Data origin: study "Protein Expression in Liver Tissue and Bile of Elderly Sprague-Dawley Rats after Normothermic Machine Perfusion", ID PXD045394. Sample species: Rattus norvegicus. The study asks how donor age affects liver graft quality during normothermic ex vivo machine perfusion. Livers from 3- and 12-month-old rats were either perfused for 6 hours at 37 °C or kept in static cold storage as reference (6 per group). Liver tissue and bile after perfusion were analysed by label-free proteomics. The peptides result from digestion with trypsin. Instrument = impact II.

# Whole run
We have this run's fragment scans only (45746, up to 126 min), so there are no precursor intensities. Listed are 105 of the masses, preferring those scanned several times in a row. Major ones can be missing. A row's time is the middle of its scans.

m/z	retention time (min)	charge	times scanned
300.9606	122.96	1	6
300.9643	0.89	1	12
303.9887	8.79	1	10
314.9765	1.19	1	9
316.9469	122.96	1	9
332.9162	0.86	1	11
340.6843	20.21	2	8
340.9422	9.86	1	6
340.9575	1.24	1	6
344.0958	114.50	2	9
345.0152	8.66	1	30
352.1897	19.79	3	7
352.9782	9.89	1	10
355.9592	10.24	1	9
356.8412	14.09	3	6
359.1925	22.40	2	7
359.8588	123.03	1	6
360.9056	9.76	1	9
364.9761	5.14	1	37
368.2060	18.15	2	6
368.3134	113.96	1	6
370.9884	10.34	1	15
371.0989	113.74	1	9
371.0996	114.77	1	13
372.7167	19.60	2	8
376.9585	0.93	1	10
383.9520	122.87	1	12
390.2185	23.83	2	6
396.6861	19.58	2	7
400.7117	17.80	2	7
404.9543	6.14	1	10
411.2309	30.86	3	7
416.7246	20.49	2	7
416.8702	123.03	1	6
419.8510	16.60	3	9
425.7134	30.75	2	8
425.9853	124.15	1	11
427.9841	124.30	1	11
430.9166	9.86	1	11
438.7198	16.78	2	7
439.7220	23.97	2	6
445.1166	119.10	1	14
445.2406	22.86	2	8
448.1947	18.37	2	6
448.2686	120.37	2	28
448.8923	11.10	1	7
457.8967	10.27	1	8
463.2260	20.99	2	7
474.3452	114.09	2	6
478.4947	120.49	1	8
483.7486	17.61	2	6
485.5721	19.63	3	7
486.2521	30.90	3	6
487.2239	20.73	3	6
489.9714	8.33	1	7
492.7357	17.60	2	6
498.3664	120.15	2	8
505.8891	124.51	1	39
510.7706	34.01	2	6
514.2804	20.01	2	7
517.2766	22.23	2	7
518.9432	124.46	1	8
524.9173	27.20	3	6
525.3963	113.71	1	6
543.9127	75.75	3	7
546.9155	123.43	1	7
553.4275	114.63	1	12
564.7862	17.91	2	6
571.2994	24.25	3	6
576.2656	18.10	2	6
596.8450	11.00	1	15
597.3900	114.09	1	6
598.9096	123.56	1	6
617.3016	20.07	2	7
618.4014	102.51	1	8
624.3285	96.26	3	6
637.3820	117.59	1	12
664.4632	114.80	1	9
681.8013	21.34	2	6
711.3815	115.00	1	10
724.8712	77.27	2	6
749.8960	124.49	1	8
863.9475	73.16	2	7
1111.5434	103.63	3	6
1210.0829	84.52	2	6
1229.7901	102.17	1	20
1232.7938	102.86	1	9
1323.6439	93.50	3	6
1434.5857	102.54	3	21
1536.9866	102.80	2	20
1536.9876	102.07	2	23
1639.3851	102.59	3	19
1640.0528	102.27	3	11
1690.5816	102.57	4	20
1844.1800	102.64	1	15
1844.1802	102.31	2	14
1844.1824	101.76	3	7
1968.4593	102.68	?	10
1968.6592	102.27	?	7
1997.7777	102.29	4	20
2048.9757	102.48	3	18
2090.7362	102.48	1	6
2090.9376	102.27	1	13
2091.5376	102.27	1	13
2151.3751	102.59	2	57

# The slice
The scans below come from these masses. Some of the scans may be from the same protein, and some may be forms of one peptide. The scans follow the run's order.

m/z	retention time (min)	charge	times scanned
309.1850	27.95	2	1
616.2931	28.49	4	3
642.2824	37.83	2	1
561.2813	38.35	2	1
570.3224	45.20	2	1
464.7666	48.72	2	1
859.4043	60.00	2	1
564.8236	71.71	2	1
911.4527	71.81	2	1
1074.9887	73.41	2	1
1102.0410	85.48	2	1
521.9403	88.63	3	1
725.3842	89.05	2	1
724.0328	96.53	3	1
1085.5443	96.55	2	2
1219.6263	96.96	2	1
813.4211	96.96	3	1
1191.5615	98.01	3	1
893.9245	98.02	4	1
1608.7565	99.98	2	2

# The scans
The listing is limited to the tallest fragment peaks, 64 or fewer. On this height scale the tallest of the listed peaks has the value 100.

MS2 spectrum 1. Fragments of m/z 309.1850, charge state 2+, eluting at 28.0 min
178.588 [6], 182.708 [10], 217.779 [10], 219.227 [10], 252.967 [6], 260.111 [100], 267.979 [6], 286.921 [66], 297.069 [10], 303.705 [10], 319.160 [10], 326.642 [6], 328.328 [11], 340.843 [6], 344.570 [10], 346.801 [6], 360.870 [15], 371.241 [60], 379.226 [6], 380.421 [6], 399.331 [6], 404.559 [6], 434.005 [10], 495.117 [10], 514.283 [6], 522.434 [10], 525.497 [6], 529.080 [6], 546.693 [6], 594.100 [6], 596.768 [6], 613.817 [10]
Interpreted peaks: none made
Plausible peptides: no confident match

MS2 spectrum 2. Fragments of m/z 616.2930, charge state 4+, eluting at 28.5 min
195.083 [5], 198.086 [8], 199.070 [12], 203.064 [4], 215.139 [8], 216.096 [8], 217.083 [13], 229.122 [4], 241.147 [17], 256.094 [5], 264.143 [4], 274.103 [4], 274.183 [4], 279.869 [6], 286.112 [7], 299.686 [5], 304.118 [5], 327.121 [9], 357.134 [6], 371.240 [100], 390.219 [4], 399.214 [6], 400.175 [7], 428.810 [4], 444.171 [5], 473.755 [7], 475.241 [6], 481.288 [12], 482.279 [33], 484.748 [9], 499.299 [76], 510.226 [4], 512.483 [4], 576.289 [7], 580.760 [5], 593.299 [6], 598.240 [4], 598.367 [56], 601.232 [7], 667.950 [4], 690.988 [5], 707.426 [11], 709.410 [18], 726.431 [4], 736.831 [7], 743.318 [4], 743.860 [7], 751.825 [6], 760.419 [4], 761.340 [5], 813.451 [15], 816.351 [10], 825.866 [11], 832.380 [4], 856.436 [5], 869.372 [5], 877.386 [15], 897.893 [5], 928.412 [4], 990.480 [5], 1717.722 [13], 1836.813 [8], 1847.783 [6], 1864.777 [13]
Interpreted peaks: 371.240 = y3, 499.299 = y4, 598.367 = y5, 482.279 = y4-17, 709.410 = y6-17, 813.451 = y7, 217.083 = DT internal, 1864.777 = b18, 481.288 = y4-18, 199.070 = DT-18 internal, 816.351 = b16-18(2+), 198.086 = SQ-18 internal, 215.139 = TL internal, 216.096 = SQ internal, 1847.783 = b18-17, 357.134 = b4-18, 751.825 = b15-18(2+), 256.094 = b3-18, 444.171 = b5-18, 299.686 = y5(2+), 928.412 = b9, 274.103 = b3, 274.183 = y2, 203.064 = SD internal, 726.431 = y6
Plausible peptides:
1. ASDTSDTLHHPSPSSESQVQPVR, 90%
From: Guanidino acid hydrolase, mitochondrial (Agmat, Q0D2L3)

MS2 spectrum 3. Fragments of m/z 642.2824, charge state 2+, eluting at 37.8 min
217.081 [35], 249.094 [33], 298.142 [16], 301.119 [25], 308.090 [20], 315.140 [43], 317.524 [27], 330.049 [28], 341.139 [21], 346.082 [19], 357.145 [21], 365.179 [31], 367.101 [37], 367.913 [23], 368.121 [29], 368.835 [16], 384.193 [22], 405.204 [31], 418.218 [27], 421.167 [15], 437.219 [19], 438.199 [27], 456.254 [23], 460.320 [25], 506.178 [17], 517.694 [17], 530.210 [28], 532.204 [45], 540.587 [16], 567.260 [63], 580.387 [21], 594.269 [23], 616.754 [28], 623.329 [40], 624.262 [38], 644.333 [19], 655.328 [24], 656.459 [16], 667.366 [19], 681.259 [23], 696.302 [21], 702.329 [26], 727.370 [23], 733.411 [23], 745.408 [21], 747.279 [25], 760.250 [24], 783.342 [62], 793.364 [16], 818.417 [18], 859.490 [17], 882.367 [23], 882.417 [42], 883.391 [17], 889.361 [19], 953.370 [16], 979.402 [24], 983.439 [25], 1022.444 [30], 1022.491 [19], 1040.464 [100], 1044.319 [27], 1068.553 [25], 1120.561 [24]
Interpreted peaks: 1040.464 = y10, 567.260 = y5, 783.342 = y7, 882.417 = y8, 365.179 = y3, 1022.444 = y10-18, 418.218 = y4-18, 983.439 = y9, 301.119 = b3
Plausible peptides:
1. DQGTVTDMASMK, 99%
From: Phospholipase B-like 1 (Plbd1, Q5U2V4)

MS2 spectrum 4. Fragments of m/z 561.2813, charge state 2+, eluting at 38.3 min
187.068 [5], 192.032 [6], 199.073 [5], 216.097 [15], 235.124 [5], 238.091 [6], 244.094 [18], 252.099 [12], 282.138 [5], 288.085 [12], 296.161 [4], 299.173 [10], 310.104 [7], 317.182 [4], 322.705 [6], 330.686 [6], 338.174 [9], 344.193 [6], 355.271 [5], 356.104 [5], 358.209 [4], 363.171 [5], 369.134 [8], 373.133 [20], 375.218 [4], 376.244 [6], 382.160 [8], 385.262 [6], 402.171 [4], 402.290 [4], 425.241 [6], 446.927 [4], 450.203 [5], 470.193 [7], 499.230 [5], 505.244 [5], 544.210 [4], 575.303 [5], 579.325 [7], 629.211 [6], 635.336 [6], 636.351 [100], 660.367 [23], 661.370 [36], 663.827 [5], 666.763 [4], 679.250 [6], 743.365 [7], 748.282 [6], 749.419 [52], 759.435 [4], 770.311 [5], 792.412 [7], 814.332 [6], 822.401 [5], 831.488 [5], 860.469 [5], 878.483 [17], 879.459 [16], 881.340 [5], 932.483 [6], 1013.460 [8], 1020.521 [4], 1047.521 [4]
Interpreted peaks: 636.351 = y5, 749.419 = y6, 373.133 = b3, 244.094 = b2, 878.483 = y7, 216.097 = a2, 299.173 = LGQ internal, 579.325 = y4, 860.469 = y7-18, 356.104 = b3-17, 375.218 = y6(2+)
Plausible peptides:
1. NEELGQLYR, 99%
From: Pyridoxine-5'-phosphate oxidase (Pnpo, O88794)

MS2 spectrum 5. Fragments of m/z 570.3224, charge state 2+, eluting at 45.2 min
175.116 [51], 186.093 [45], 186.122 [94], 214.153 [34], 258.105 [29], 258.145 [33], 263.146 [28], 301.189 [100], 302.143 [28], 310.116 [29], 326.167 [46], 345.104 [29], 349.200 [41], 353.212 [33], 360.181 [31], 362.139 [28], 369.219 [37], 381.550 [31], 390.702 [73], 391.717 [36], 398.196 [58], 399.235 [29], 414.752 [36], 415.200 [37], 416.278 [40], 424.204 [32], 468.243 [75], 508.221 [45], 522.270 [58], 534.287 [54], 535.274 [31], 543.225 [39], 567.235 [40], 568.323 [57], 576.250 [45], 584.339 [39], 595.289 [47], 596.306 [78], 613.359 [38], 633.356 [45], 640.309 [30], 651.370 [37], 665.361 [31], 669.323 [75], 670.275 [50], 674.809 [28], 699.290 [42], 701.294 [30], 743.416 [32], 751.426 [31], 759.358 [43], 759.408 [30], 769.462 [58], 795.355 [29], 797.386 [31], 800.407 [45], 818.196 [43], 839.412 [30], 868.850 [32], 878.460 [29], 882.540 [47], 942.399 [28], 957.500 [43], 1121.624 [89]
Interpreted peaks: 301.189 = y3, 769.462 = y7, 595.289 = b5-18, 882.540 = y8, 258.105 = b2, 878.460 = b8-18
Plausible peptides:
1. QELNQLLGPK, 30%
From: N-acyl-aromatic-L-amino acid amidohydrolase (carboxylate-forming) (Acy3, Q5M876), if the peptide is right

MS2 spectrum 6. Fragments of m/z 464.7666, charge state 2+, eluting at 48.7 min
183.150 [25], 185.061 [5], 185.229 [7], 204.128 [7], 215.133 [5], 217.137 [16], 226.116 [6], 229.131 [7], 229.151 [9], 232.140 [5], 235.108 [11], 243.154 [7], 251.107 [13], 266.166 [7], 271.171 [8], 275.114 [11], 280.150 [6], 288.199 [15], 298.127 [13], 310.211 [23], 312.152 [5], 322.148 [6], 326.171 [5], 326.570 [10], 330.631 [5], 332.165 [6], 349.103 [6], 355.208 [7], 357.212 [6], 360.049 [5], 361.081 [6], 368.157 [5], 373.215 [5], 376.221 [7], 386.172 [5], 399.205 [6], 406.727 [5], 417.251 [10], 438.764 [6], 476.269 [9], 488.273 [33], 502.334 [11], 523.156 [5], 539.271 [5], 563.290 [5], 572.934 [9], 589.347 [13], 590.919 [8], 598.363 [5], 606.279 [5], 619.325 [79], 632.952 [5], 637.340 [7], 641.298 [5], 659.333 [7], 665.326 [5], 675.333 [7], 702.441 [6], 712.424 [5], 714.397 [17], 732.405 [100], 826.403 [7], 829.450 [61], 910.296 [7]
Interpreted peaks: 732.405 = y6, 619.325 = y5, 829.450 = y7, 488.273 = y4, 310.211 = b3, 714.397 = y6-18, 288.199 = y2, 417.251 = y3, 271.171 = y2-17, 406.727 = y7-17(2+)
Plausible peptides:
1. VPLMAEIR, 99%
From: Guanidino acid hydrolase, mitochondrial (Agmat, Q0D2L3)

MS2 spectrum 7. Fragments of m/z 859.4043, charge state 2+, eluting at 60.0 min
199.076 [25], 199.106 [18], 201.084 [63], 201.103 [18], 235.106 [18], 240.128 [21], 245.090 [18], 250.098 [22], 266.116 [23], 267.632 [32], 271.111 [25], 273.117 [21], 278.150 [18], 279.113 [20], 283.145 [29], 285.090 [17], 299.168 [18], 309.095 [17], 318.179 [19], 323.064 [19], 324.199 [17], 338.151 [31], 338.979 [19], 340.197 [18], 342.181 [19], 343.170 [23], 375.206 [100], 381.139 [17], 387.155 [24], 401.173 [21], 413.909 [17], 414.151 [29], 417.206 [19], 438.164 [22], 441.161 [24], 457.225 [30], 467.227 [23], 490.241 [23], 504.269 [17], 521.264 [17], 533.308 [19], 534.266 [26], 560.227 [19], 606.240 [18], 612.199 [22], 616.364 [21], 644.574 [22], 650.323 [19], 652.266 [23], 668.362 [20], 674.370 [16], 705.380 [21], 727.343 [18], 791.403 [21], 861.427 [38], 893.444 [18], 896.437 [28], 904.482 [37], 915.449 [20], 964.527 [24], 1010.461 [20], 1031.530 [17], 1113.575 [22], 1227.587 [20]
Interpreted peaks: 375.206 = y3, 201.084 = b2, 904.482 = y8, 490.241 = y4, 791.403 = y7, 1010.461 = b9-18, 278.150 = y2, 606.240 = b5, 521.264 = y9(2+)
Plausible peptides:
1. EAFEEAHLTSLDPMK, 99%
From: Pyridoxine-5'-phosphate oxidase (Pnpo, O88794)

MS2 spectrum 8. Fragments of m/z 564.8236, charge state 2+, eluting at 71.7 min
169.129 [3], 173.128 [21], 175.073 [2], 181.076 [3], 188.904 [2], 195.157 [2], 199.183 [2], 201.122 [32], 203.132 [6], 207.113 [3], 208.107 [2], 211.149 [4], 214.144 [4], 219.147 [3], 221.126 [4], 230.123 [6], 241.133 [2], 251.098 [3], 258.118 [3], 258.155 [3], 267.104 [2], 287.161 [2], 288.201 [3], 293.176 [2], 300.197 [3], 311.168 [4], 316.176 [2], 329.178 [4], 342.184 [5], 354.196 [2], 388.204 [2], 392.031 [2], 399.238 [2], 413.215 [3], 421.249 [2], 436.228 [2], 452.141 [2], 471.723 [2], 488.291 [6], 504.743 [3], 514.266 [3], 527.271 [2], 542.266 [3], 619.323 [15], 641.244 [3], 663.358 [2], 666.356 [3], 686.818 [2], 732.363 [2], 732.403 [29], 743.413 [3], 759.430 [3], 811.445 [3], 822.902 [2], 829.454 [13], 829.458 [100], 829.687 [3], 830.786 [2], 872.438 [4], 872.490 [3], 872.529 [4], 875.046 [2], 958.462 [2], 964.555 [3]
Compared with scan 6, this peptide measures about 200.11 Da heavier. Recurring here: that scan's y2, y5, y6 and y7.
Interpreted peaks: 829.458 = y7, 201.122 = b2, 732.403 = y6, 173.128 = a2, 619.323 = y5, 488.291 = y4, 342.184 = PLM internal, 811.445 = y7-18, 542.266 = PLMAE internal, 300.197 = b3, 288.201 = y2, 399.238 = y3-18
Plausible peptides:
1. SLVPLMAEIR, 99%
From: Guanidino acid hydrolase, mitochondrial (Agmat, Q0D2L3)

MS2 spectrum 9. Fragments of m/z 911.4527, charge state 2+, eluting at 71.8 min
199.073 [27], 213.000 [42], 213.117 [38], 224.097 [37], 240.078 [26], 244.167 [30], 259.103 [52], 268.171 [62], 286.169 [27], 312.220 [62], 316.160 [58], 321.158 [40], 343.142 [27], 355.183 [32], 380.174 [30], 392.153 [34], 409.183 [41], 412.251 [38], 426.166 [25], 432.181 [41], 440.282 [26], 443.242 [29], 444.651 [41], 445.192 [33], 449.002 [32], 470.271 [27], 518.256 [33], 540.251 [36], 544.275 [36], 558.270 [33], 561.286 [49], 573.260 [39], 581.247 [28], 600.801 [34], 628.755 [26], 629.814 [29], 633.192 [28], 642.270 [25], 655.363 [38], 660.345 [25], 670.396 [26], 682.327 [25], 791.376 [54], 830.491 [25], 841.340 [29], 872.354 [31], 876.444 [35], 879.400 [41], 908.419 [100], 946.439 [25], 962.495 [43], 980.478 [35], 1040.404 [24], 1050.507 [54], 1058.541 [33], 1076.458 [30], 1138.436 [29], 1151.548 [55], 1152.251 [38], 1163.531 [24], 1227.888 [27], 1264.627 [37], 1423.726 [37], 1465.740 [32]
Interpreted peaks: 908.419 = y8, 1151.548 = y11, 1050.507 = y10, 321.158 = y2-17, 1264.627 = y12, 558.270 = b5, 445.192 = b4
Plausible peptides:
1. EEVSLLTAAPGGMVEYR, 90%
From: Aldehyde oxidase 3 (Aox3, Q5QE80)

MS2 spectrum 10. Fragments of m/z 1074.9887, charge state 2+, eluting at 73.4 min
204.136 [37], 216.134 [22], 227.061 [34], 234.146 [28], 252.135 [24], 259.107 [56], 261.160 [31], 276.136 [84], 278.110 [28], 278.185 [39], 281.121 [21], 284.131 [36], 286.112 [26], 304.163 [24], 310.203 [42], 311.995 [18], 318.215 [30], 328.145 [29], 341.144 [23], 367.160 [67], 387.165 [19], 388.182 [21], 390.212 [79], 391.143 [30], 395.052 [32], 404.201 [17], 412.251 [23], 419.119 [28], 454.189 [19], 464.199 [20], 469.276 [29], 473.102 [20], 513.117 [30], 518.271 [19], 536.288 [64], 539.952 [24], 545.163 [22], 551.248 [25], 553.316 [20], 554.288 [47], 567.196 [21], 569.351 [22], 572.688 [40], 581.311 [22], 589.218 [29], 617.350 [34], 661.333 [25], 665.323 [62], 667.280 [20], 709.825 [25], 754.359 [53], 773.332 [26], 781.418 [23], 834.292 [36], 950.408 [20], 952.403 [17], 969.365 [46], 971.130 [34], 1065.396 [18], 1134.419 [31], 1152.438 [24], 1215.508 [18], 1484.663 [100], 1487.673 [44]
Interpreted peaks: 1484.663 = y14, 536.288 = b4, 665.323 = b5, 261.160 = b2, 234.146 = y2, 216.134 = y2-18, 518.271 = b4-18, 1215.508 = y11-18
Plausible peptides:
1. LFQFEPPGTESYSMDSVSK, 60%
From: N-acyl-aromatic-L-amino acid amidohydrolase (carboxylate-forming) (Acy3, Q5M876), if the peptide is right

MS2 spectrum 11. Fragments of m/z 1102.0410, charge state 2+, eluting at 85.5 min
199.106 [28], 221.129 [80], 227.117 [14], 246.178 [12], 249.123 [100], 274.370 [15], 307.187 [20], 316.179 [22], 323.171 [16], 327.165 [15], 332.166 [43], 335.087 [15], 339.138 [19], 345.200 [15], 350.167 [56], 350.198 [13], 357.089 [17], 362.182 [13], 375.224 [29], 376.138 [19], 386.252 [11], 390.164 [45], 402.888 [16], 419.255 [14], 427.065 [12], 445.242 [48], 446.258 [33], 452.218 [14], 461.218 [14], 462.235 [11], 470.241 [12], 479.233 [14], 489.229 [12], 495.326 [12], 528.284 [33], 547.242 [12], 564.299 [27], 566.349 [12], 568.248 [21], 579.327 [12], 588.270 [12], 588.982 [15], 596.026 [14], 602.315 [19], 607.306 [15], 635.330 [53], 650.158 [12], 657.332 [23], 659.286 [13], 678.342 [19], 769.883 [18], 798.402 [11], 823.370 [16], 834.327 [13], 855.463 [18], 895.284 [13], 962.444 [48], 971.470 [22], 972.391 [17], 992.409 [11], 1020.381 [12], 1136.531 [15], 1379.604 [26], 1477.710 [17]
Interpreted peaks: 249.123 = b2, 221.129 = a2, 350.167 = b3, 635.330 = y5, 445.242 = b4-18, 962.444 = y8, 390.164 = PYE internal, 332.166 = b3-18, 375.224 = y3, 564.299 = b5, 1379.604 = y13, 489.229 = PYEV internal, 246.178 = y2
Plausible peptides:
1. TFTLTFLGSTATPDDPYEVK, 90%
From: N-acyl-aromatic-L-amino acid amidohydrolase (carboxylate-forming) (Acy3, Q5M876)

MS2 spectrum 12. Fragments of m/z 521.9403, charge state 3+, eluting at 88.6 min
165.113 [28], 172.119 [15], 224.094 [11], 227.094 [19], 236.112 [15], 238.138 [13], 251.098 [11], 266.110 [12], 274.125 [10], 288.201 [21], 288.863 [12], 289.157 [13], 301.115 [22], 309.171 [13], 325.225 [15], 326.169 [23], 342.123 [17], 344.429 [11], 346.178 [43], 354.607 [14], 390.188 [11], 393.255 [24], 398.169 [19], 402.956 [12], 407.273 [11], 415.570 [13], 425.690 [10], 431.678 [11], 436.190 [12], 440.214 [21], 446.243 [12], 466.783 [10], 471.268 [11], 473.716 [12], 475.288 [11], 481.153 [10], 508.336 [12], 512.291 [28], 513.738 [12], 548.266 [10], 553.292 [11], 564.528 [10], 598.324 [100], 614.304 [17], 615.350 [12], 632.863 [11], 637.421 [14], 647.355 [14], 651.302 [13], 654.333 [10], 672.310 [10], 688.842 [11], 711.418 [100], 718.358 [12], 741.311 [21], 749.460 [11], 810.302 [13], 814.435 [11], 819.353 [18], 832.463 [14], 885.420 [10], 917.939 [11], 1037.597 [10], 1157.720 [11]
Interpreted peaks: 598.324 = y4, 711.418 = y5, 326.169 = PEV internal, 301.115 = b3, 440.214 = PEVN internal, 288.201 = y2, 398.169 = b4, 553.292 = PEVNL internal, 1037.597 = y8
Plausible peptides:
1. NADPEVNLLFYLR, 99%
From: Aldehyde oxidase 3 (Aox3, Q5QE80)

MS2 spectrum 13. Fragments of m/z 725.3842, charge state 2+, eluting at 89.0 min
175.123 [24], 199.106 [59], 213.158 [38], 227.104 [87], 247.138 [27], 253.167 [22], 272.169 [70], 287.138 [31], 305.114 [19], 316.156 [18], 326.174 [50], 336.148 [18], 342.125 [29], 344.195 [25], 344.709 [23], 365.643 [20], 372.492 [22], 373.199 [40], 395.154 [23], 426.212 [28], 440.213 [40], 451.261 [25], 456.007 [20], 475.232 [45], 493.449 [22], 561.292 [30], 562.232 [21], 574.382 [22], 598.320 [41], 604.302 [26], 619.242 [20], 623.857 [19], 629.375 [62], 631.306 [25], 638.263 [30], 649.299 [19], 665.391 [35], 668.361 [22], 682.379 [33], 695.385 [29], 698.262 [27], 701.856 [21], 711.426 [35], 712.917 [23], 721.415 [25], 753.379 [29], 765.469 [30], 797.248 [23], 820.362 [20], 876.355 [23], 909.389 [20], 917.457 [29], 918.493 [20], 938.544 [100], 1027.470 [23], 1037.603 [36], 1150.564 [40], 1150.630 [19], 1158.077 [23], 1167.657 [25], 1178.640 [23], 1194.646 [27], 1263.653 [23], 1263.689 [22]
Against scan 12, this peptide measures about 114.05 Da lighter. The peaks in common include that scan's y4, y5 and y8.
Interpreted peaks: 938.544 = y7, 598.320 = y4, 1037.603 = y8, 711.426 = y5, 451.261 = y3, 395.154 = b4-18, 1263.689 = y10, 623.857 = y10-17(2+)
Plausible peptides:
1. ADPEVNLLFYLR, 70%
From: Aldehyde oxidase 3 (Aox3, Q5QE80), if the peptide is right

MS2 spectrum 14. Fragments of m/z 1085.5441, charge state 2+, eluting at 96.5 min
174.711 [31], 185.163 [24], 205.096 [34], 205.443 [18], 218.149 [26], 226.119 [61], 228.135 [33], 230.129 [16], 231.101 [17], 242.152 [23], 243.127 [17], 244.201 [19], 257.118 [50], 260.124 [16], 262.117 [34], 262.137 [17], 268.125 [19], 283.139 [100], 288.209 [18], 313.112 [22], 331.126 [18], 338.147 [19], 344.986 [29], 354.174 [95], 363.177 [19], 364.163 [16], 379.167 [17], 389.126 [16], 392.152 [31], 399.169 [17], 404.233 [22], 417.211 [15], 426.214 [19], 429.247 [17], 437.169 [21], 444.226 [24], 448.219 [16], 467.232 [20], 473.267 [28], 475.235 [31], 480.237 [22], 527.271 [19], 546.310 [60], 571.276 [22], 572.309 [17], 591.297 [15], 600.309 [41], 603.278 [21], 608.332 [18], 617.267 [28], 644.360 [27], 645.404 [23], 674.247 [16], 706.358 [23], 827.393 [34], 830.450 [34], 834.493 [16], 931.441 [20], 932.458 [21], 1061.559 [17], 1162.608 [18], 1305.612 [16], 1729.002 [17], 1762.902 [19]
Interpreted peaks: 262.117 = b3, 205.096 = b2, 617.267 = b6-17, 218.149 = y2, 1162.608 = y11, 1061.559 = y10
Plausible peptides:
1. GFGFPQGAFVTETWVSAVAAK, 90%
From: a variant or close relative of Aldehyde oxidase 3 (Aox3, Q5QE80)

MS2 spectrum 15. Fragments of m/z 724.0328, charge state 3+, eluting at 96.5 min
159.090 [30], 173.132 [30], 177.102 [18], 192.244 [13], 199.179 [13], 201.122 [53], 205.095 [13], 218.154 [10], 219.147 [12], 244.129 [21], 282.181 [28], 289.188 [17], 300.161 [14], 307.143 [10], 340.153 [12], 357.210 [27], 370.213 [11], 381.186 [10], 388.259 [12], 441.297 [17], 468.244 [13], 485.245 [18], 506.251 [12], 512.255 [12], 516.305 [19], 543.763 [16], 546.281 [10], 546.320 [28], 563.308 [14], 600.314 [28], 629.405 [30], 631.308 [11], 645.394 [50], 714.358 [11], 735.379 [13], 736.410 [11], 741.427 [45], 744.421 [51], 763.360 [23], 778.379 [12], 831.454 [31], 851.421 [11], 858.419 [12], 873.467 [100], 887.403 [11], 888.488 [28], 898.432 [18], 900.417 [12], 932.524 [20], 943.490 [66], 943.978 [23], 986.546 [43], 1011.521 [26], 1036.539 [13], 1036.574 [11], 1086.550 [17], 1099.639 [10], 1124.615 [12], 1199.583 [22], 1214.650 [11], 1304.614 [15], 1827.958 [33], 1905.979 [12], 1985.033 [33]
Interpreted peaks: 201.122 = y2-17, 645.394 = y7, 159.090 = imm(W), 546.320 = y6, 932.524 = y9, 177.102 = a2, 289.188 = y3, 205.095 = b2, 388.259 = y4, 218.154 = y2
Plausible peptides:
1. GFGFPQGAFVTETWVSAVAAK, 90%
From: a variant or close relative of Aldehyde oxidase 3 (Aox3, Q5QE80)

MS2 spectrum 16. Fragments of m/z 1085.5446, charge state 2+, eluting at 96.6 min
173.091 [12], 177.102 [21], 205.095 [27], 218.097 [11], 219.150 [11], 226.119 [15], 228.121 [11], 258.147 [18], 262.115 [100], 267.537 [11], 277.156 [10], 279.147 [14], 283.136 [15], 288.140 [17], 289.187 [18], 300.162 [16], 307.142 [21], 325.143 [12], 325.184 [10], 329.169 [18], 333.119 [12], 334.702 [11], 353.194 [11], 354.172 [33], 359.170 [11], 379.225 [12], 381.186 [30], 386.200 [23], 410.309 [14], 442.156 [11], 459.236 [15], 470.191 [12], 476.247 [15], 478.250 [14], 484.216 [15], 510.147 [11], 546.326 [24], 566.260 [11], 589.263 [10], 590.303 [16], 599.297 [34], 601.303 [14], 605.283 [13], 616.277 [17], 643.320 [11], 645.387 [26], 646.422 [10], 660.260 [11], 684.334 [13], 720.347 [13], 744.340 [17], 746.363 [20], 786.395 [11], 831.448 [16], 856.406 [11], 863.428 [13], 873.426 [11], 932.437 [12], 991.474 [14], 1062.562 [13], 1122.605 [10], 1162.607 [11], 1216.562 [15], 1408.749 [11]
The same precursor as scan 14 and at about the same time. The peaks in common include that scan's b2, b3 and y11.
Interpreted peaks: 262.115 = b3, 205.095 = b2, 645.387 = y7, 546.326 = y6, 177.102 = a2, 289.187 = y3, 744.340 = b8-18, 616.277 = b6-18, 991.474 = b10-17, 1162.607 = y11, 1408.749 = y13
Plausible peptides:
1. GFGFPQGAFVTETWVSAVAAK, 90%
From: a variant or close relative of Aldehyde oxidase 3 (Aox3, Q5QE80)

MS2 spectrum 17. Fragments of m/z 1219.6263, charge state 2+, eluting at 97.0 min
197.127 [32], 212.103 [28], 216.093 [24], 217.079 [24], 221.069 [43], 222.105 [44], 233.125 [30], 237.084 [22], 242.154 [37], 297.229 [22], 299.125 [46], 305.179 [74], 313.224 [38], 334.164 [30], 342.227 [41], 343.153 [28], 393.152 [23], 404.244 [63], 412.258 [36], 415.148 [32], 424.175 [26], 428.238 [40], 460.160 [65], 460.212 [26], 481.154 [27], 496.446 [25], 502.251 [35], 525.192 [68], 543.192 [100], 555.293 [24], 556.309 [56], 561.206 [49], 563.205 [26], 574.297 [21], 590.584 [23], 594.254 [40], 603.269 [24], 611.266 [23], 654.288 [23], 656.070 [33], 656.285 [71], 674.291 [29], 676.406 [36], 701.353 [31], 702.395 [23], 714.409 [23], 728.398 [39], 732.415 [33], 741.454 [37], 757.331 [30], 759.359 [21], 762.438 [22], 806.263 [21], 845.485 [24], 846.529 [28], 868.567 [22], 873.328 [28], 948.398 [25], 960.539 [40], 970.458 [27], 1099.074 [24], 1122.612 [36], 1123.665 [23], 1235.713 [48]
Interpreted peaks: 543.192 = b5-18, 305.179 = y3, 656.285 = b6-18, 460.160 = b4, 404.244 = y4, 561.206 = b5, 1122.612 = y12, 732.415 = y8, 757.331 = b7-18, 674.291 = b6, 873.328 = b8-17, 845.485 = y9, 217.079 = a2, 714.409 = y8-18
Plausible peptides:
1. EDTNTITDLSILYGGIGATVVSAK, 90%
From: Aldehyde oxidase 3 (Aox3, Q5QE80)

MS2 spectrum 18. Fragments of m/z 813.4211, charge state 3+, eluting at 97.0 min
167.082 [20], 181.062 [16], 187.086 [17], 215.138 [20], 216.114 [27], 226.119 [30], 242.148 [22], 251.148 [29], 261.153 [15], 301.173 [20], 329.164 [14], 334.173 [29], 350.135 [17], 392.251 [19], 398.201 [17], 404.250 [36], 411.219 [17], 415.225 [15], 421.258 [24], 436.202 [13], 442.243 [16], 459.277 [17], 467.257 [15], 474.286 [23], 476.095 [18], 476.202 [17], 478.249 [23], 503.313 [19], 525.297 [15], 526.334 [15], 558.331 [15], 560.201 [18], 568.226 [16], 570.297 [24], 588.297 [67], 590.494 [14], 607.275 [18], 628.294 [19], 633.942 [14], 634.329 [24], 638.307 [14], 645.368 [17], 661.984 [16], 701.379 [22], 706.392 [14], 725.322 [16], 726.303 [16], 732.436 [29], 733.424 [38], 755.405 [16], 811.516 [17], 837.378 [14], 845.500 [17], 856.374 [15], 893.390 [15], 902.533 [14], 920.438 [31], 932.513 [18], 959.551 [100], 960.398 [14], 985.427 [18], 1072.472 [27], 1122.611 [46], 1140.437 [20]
Same neutral mass as scan 17, in a different charge state and at about the same time. Shared peaks include scan 17's y4, y9 and y12.
Interpreted peaks: 959.551 = y11, 1122.611 = y12, 404.250 = y4, 732.436 = y8, 1072.472 = b10-18, 242.148 = IGA internal, 503.313 = y5, 845.500 = y9, 902.533 = y10
Plausible peptides:
1. EDTNTITDLSILYGGIGATVVSAK, 90%
From: Aldehyde oxidase 3 (Aox3, Q5QE80)

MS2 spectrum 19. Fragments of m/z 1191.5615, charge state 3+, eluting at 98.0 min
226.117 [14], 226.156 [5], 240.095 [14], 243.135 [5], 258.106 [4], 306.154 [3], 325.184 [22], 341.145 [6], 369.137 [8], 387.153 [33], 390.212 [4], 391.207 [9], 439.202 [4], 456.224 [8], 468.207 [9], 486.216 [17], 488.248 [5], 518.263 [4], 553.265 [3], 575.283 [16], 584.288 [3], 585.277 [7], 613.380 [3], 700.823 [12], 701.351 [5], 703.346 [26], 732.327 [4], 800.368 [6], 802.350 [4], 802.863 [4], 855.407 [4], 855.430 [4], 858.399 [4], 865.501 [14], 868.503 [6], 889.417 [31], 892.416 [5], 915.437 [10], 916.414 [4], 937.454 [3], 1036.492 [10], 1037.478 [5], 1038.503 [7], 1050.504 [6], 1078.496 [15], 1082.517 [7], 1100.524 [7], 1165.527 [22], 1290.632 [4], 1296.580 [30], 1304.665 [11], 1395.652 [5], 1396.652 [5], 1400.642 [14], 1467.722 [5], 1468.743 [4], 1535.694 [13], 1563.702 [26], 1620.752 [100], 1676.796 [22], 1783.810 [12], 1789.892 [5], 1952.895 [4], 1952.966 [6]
Interpreted peaks: 1620.752 = y13, 387.153 = b3, 889.417 = y7, 1296.580 = y10, 703.346 = y6, 1563.702 = b13, 325.184 = PQV internal, 1676.796 = b14, 1165.527 = y9, 486.216 = b4, 575.283 = y5, 1078.496 = y17-17(2+), 240.095 = b2-18, 226.117 = PQ internal, 1400.642 = b12, 700.823 = b12(2+), 1783.810 = y14, 1036.492 = y8, 468.207 = b4-18, 456.224 = PQVM internal, 369.137 = b3-18, 1100.524 = b9, 1082.517 = b9-18, 1952.966 = b16, 1396.652 = y11 iso1, 892.416 = y14(2+), 1395.652 = y11, 1789.892 = b15, 488.248 = YPQV internal, 226.156 = PK internal, 258.106 = b2, 390.212 = y3, 518.263 = y4, 937.454 = b8
Plausible peptides:
1. EQEVPKPEYWGGYILYPQVMEFWQGQTNR, 99%
From: Pyridoxine-5'-phosphate oxidase (Pnpo, O88794)

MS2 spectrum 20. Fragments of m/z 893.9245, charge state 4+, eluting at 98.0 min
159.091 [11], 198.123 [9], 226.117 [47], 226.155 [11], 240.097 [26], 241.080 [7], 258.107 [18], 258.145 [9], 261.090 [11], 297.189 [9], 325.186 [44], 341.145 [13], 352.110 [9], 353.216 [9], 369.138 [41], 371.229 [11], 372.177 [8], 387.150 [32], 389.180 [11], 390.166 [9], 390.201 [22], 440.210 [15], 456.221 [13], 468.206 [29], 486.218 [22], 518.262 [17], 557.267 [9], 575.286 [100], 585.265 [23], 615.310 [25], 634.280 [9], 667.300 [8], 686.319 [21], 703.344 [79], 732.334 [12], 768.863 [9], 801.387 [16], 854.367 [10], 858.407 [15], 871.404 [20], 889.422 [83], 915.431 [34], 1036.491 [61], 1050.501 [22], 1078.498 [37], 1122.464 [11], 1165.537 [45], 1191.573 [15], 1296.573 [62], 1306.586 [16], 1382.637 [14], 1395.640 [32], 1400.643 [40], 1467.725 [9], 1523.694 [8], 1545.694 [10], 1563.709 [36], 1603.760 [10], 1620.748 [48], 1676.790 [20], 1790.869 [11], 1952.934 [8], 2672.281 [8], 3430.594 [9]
The same neutral mass as scan 19, at another charge and at about the same time. Shared peaks include scan 19's y5, y6, y7, y8, y9, y10, y11 and y13.
Interpreted peaks: 575.286 = y5, 889.422 = y7, 703.344 = y6, 1296.573 = y10, 1036.491 = y8, 1620.748 = y13, 226.117 = PQ internal, 1165.537 = y9, 325.186 = PQV internal, 369.138 = b3-18, 1400.643 = b12, 1563.709 = b13, 387.150 = b3, 1395.640 = y11, 468.206 = b4-18, 240.097 = b2-18, 615.310 = PKPEY internal, 585.265 = PQVME internal, 486.218 = b4, 686.319 = y6-17, 1676.790 = b14, 258.107 = b2, 518.262 = y4, 801.387 = PKPEYW internal, 1382.637 = b12-18, 732.334 = PQVMEF internal, 389.180 = YPQ internal, 159.091 = imm(W), 226.155 = PK internal, 261.090 = ME internal, 1545.694 = b13-18, 390.166 = PEY internal, 198.123 = PQ-28 internal, 1523.694 = y12, 1952.934 = b16, 241.080 = b2-17
Plausible peptides:
1. EQEVPKPEYWGGYILYPQVMEFWQGQTNR, 99%
From: Pyridoxine-5'-phosphate oxidase (Pnpo, O88794)

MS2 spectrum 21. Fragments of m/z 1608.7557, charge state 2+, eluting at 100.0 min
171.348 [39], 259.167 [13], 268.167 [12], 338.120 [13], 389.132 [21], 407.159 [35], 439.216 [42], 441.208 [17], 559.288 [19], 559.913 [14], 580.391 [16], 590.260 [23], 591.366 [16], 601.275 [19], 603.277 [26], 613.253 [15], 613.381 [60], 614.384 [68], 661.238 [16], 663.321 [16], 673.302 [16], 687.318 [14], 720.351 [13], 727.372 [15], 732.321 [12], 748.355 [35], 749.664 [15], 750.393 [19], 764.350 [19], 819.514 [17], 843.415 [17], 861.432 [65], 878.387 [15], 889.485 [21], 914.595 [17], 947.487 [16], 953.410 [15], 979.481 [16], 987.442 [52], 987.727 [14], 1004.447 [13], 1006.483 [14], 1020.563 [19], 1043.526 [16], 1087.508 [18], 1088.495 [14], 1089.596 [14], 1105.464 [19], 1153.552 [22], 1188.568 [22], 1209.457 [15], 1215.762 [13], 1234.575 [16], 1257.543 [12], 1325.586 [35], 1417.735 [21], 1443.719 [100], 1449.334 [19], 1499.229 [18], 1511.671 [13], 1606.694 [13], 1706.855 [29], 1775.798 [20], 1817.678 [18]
Interpreted peaks: 1443.719 = y12, 861.432 = b8, 987.442 = y8, 439.216 = y3, 1325.586 = b12, 748.355 = b7, 1153.552 = b10, 389.132 = SGED internal, 843.415 = b8-18, 1006.483 = b9-18, 1088.495 = y19-17(2+), 720.351 = a7, 1511.671 = b14
Plausible peptides:
1. LFSGEDVLYEGDSVVYPLFVNEAAYYEK, 90%
From: N-acyl-aromatic-L-amino acid amidohydrolase (carboxylate-forming) (Acy3, Q5M876)

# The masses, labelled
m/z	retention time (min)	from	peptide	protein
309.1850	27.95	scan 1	unknown	-
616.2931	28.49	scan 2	ASDTSDTLHHPSPSSESQVQPVR	Agmat
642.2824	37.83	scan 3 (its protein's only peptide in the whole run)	DQGTVTDMASMK	Plbd1 (rests on one peptide)
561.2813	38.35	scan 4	NEELGQLYR	Pnpo
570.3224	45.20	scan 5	QELNQLLGPK (only a guess)	Acy3, if the peptide is right
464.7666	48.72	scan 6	VPLMAEIR	Agmat
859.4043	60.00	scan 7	EAFEEAHLTSLDPMK	Pnpo
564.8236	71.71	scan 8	SLVPLMAEIR	Agmat
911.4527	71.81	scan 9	EEVSLLTAAPGGMVEYR	Aox3
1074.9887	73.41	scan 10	LFQFEPPGTESYSMDSVSK (uncertain)	Acy3, if the peptide is right
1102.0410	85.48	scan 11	TFTLTFLGSTATPDDPYEVK	Acy3
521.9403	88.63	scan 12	NADPEVNLLFYLR	Aox3
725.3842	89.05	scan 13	ADPEVNLLFYLR (uncertain)	Aox3, if the peptide is right
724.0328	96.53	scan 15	GFGFPQGAFVTETWVSAVAAK	a variant or close relative of Aox3
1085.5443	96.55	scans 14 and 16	GFGFPQGAFVTETWVSAVAAK	a variant or close relative of Aox3
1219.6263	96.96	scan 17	EDTNTITDLSILYGGIGATVVSAK	Aox3
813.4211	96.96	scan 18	EDTNTITDLSILYGGIGATVVSAK	Aox3
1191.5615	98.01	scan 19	EQEVPKPEYWGGYILYPQVMEFWQGQTNR	Pnpo
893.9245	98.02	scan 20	EQEVPKPEYWGGYILYPQVMEFWQGQTNR	Pnpo
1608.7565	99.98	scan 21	LFSGEDVLYEGDSVVYPLFVNEAAYYEK	Acy3

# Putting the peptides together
- Scans 2, 6 and 8: 3 peptides of Guanidino acid hydrolase, mitochondrial (Agmat, Q0D2L3). These scans cover residues 34-56 and 255-264 of its 353 residues.
- Scans 4, 7, 19 and 20: 3 peptides of Pyridoxine-5'-phosphate oxidase (Pnpo, O88794). These scans cover residues 46-60 and 188-225 of its 261 residues.
- Scans 9, 12, 14, 15, 16, 17 and 18: 4 peptides of Aldehyde oxidase 3 (Aox3, Q5QE80) or of its close relatives. Scan 13 may belong here too.
- Scans 11 and 21: 2 peptides of N-acyl-aromatic-L-amino acid amidohydrolase (carboxylate-forming) (Acy3, Q5M876). These scans cover residues 72-91 and 264-291 of its 319 residues. Scans 5 and 10 may belong here too.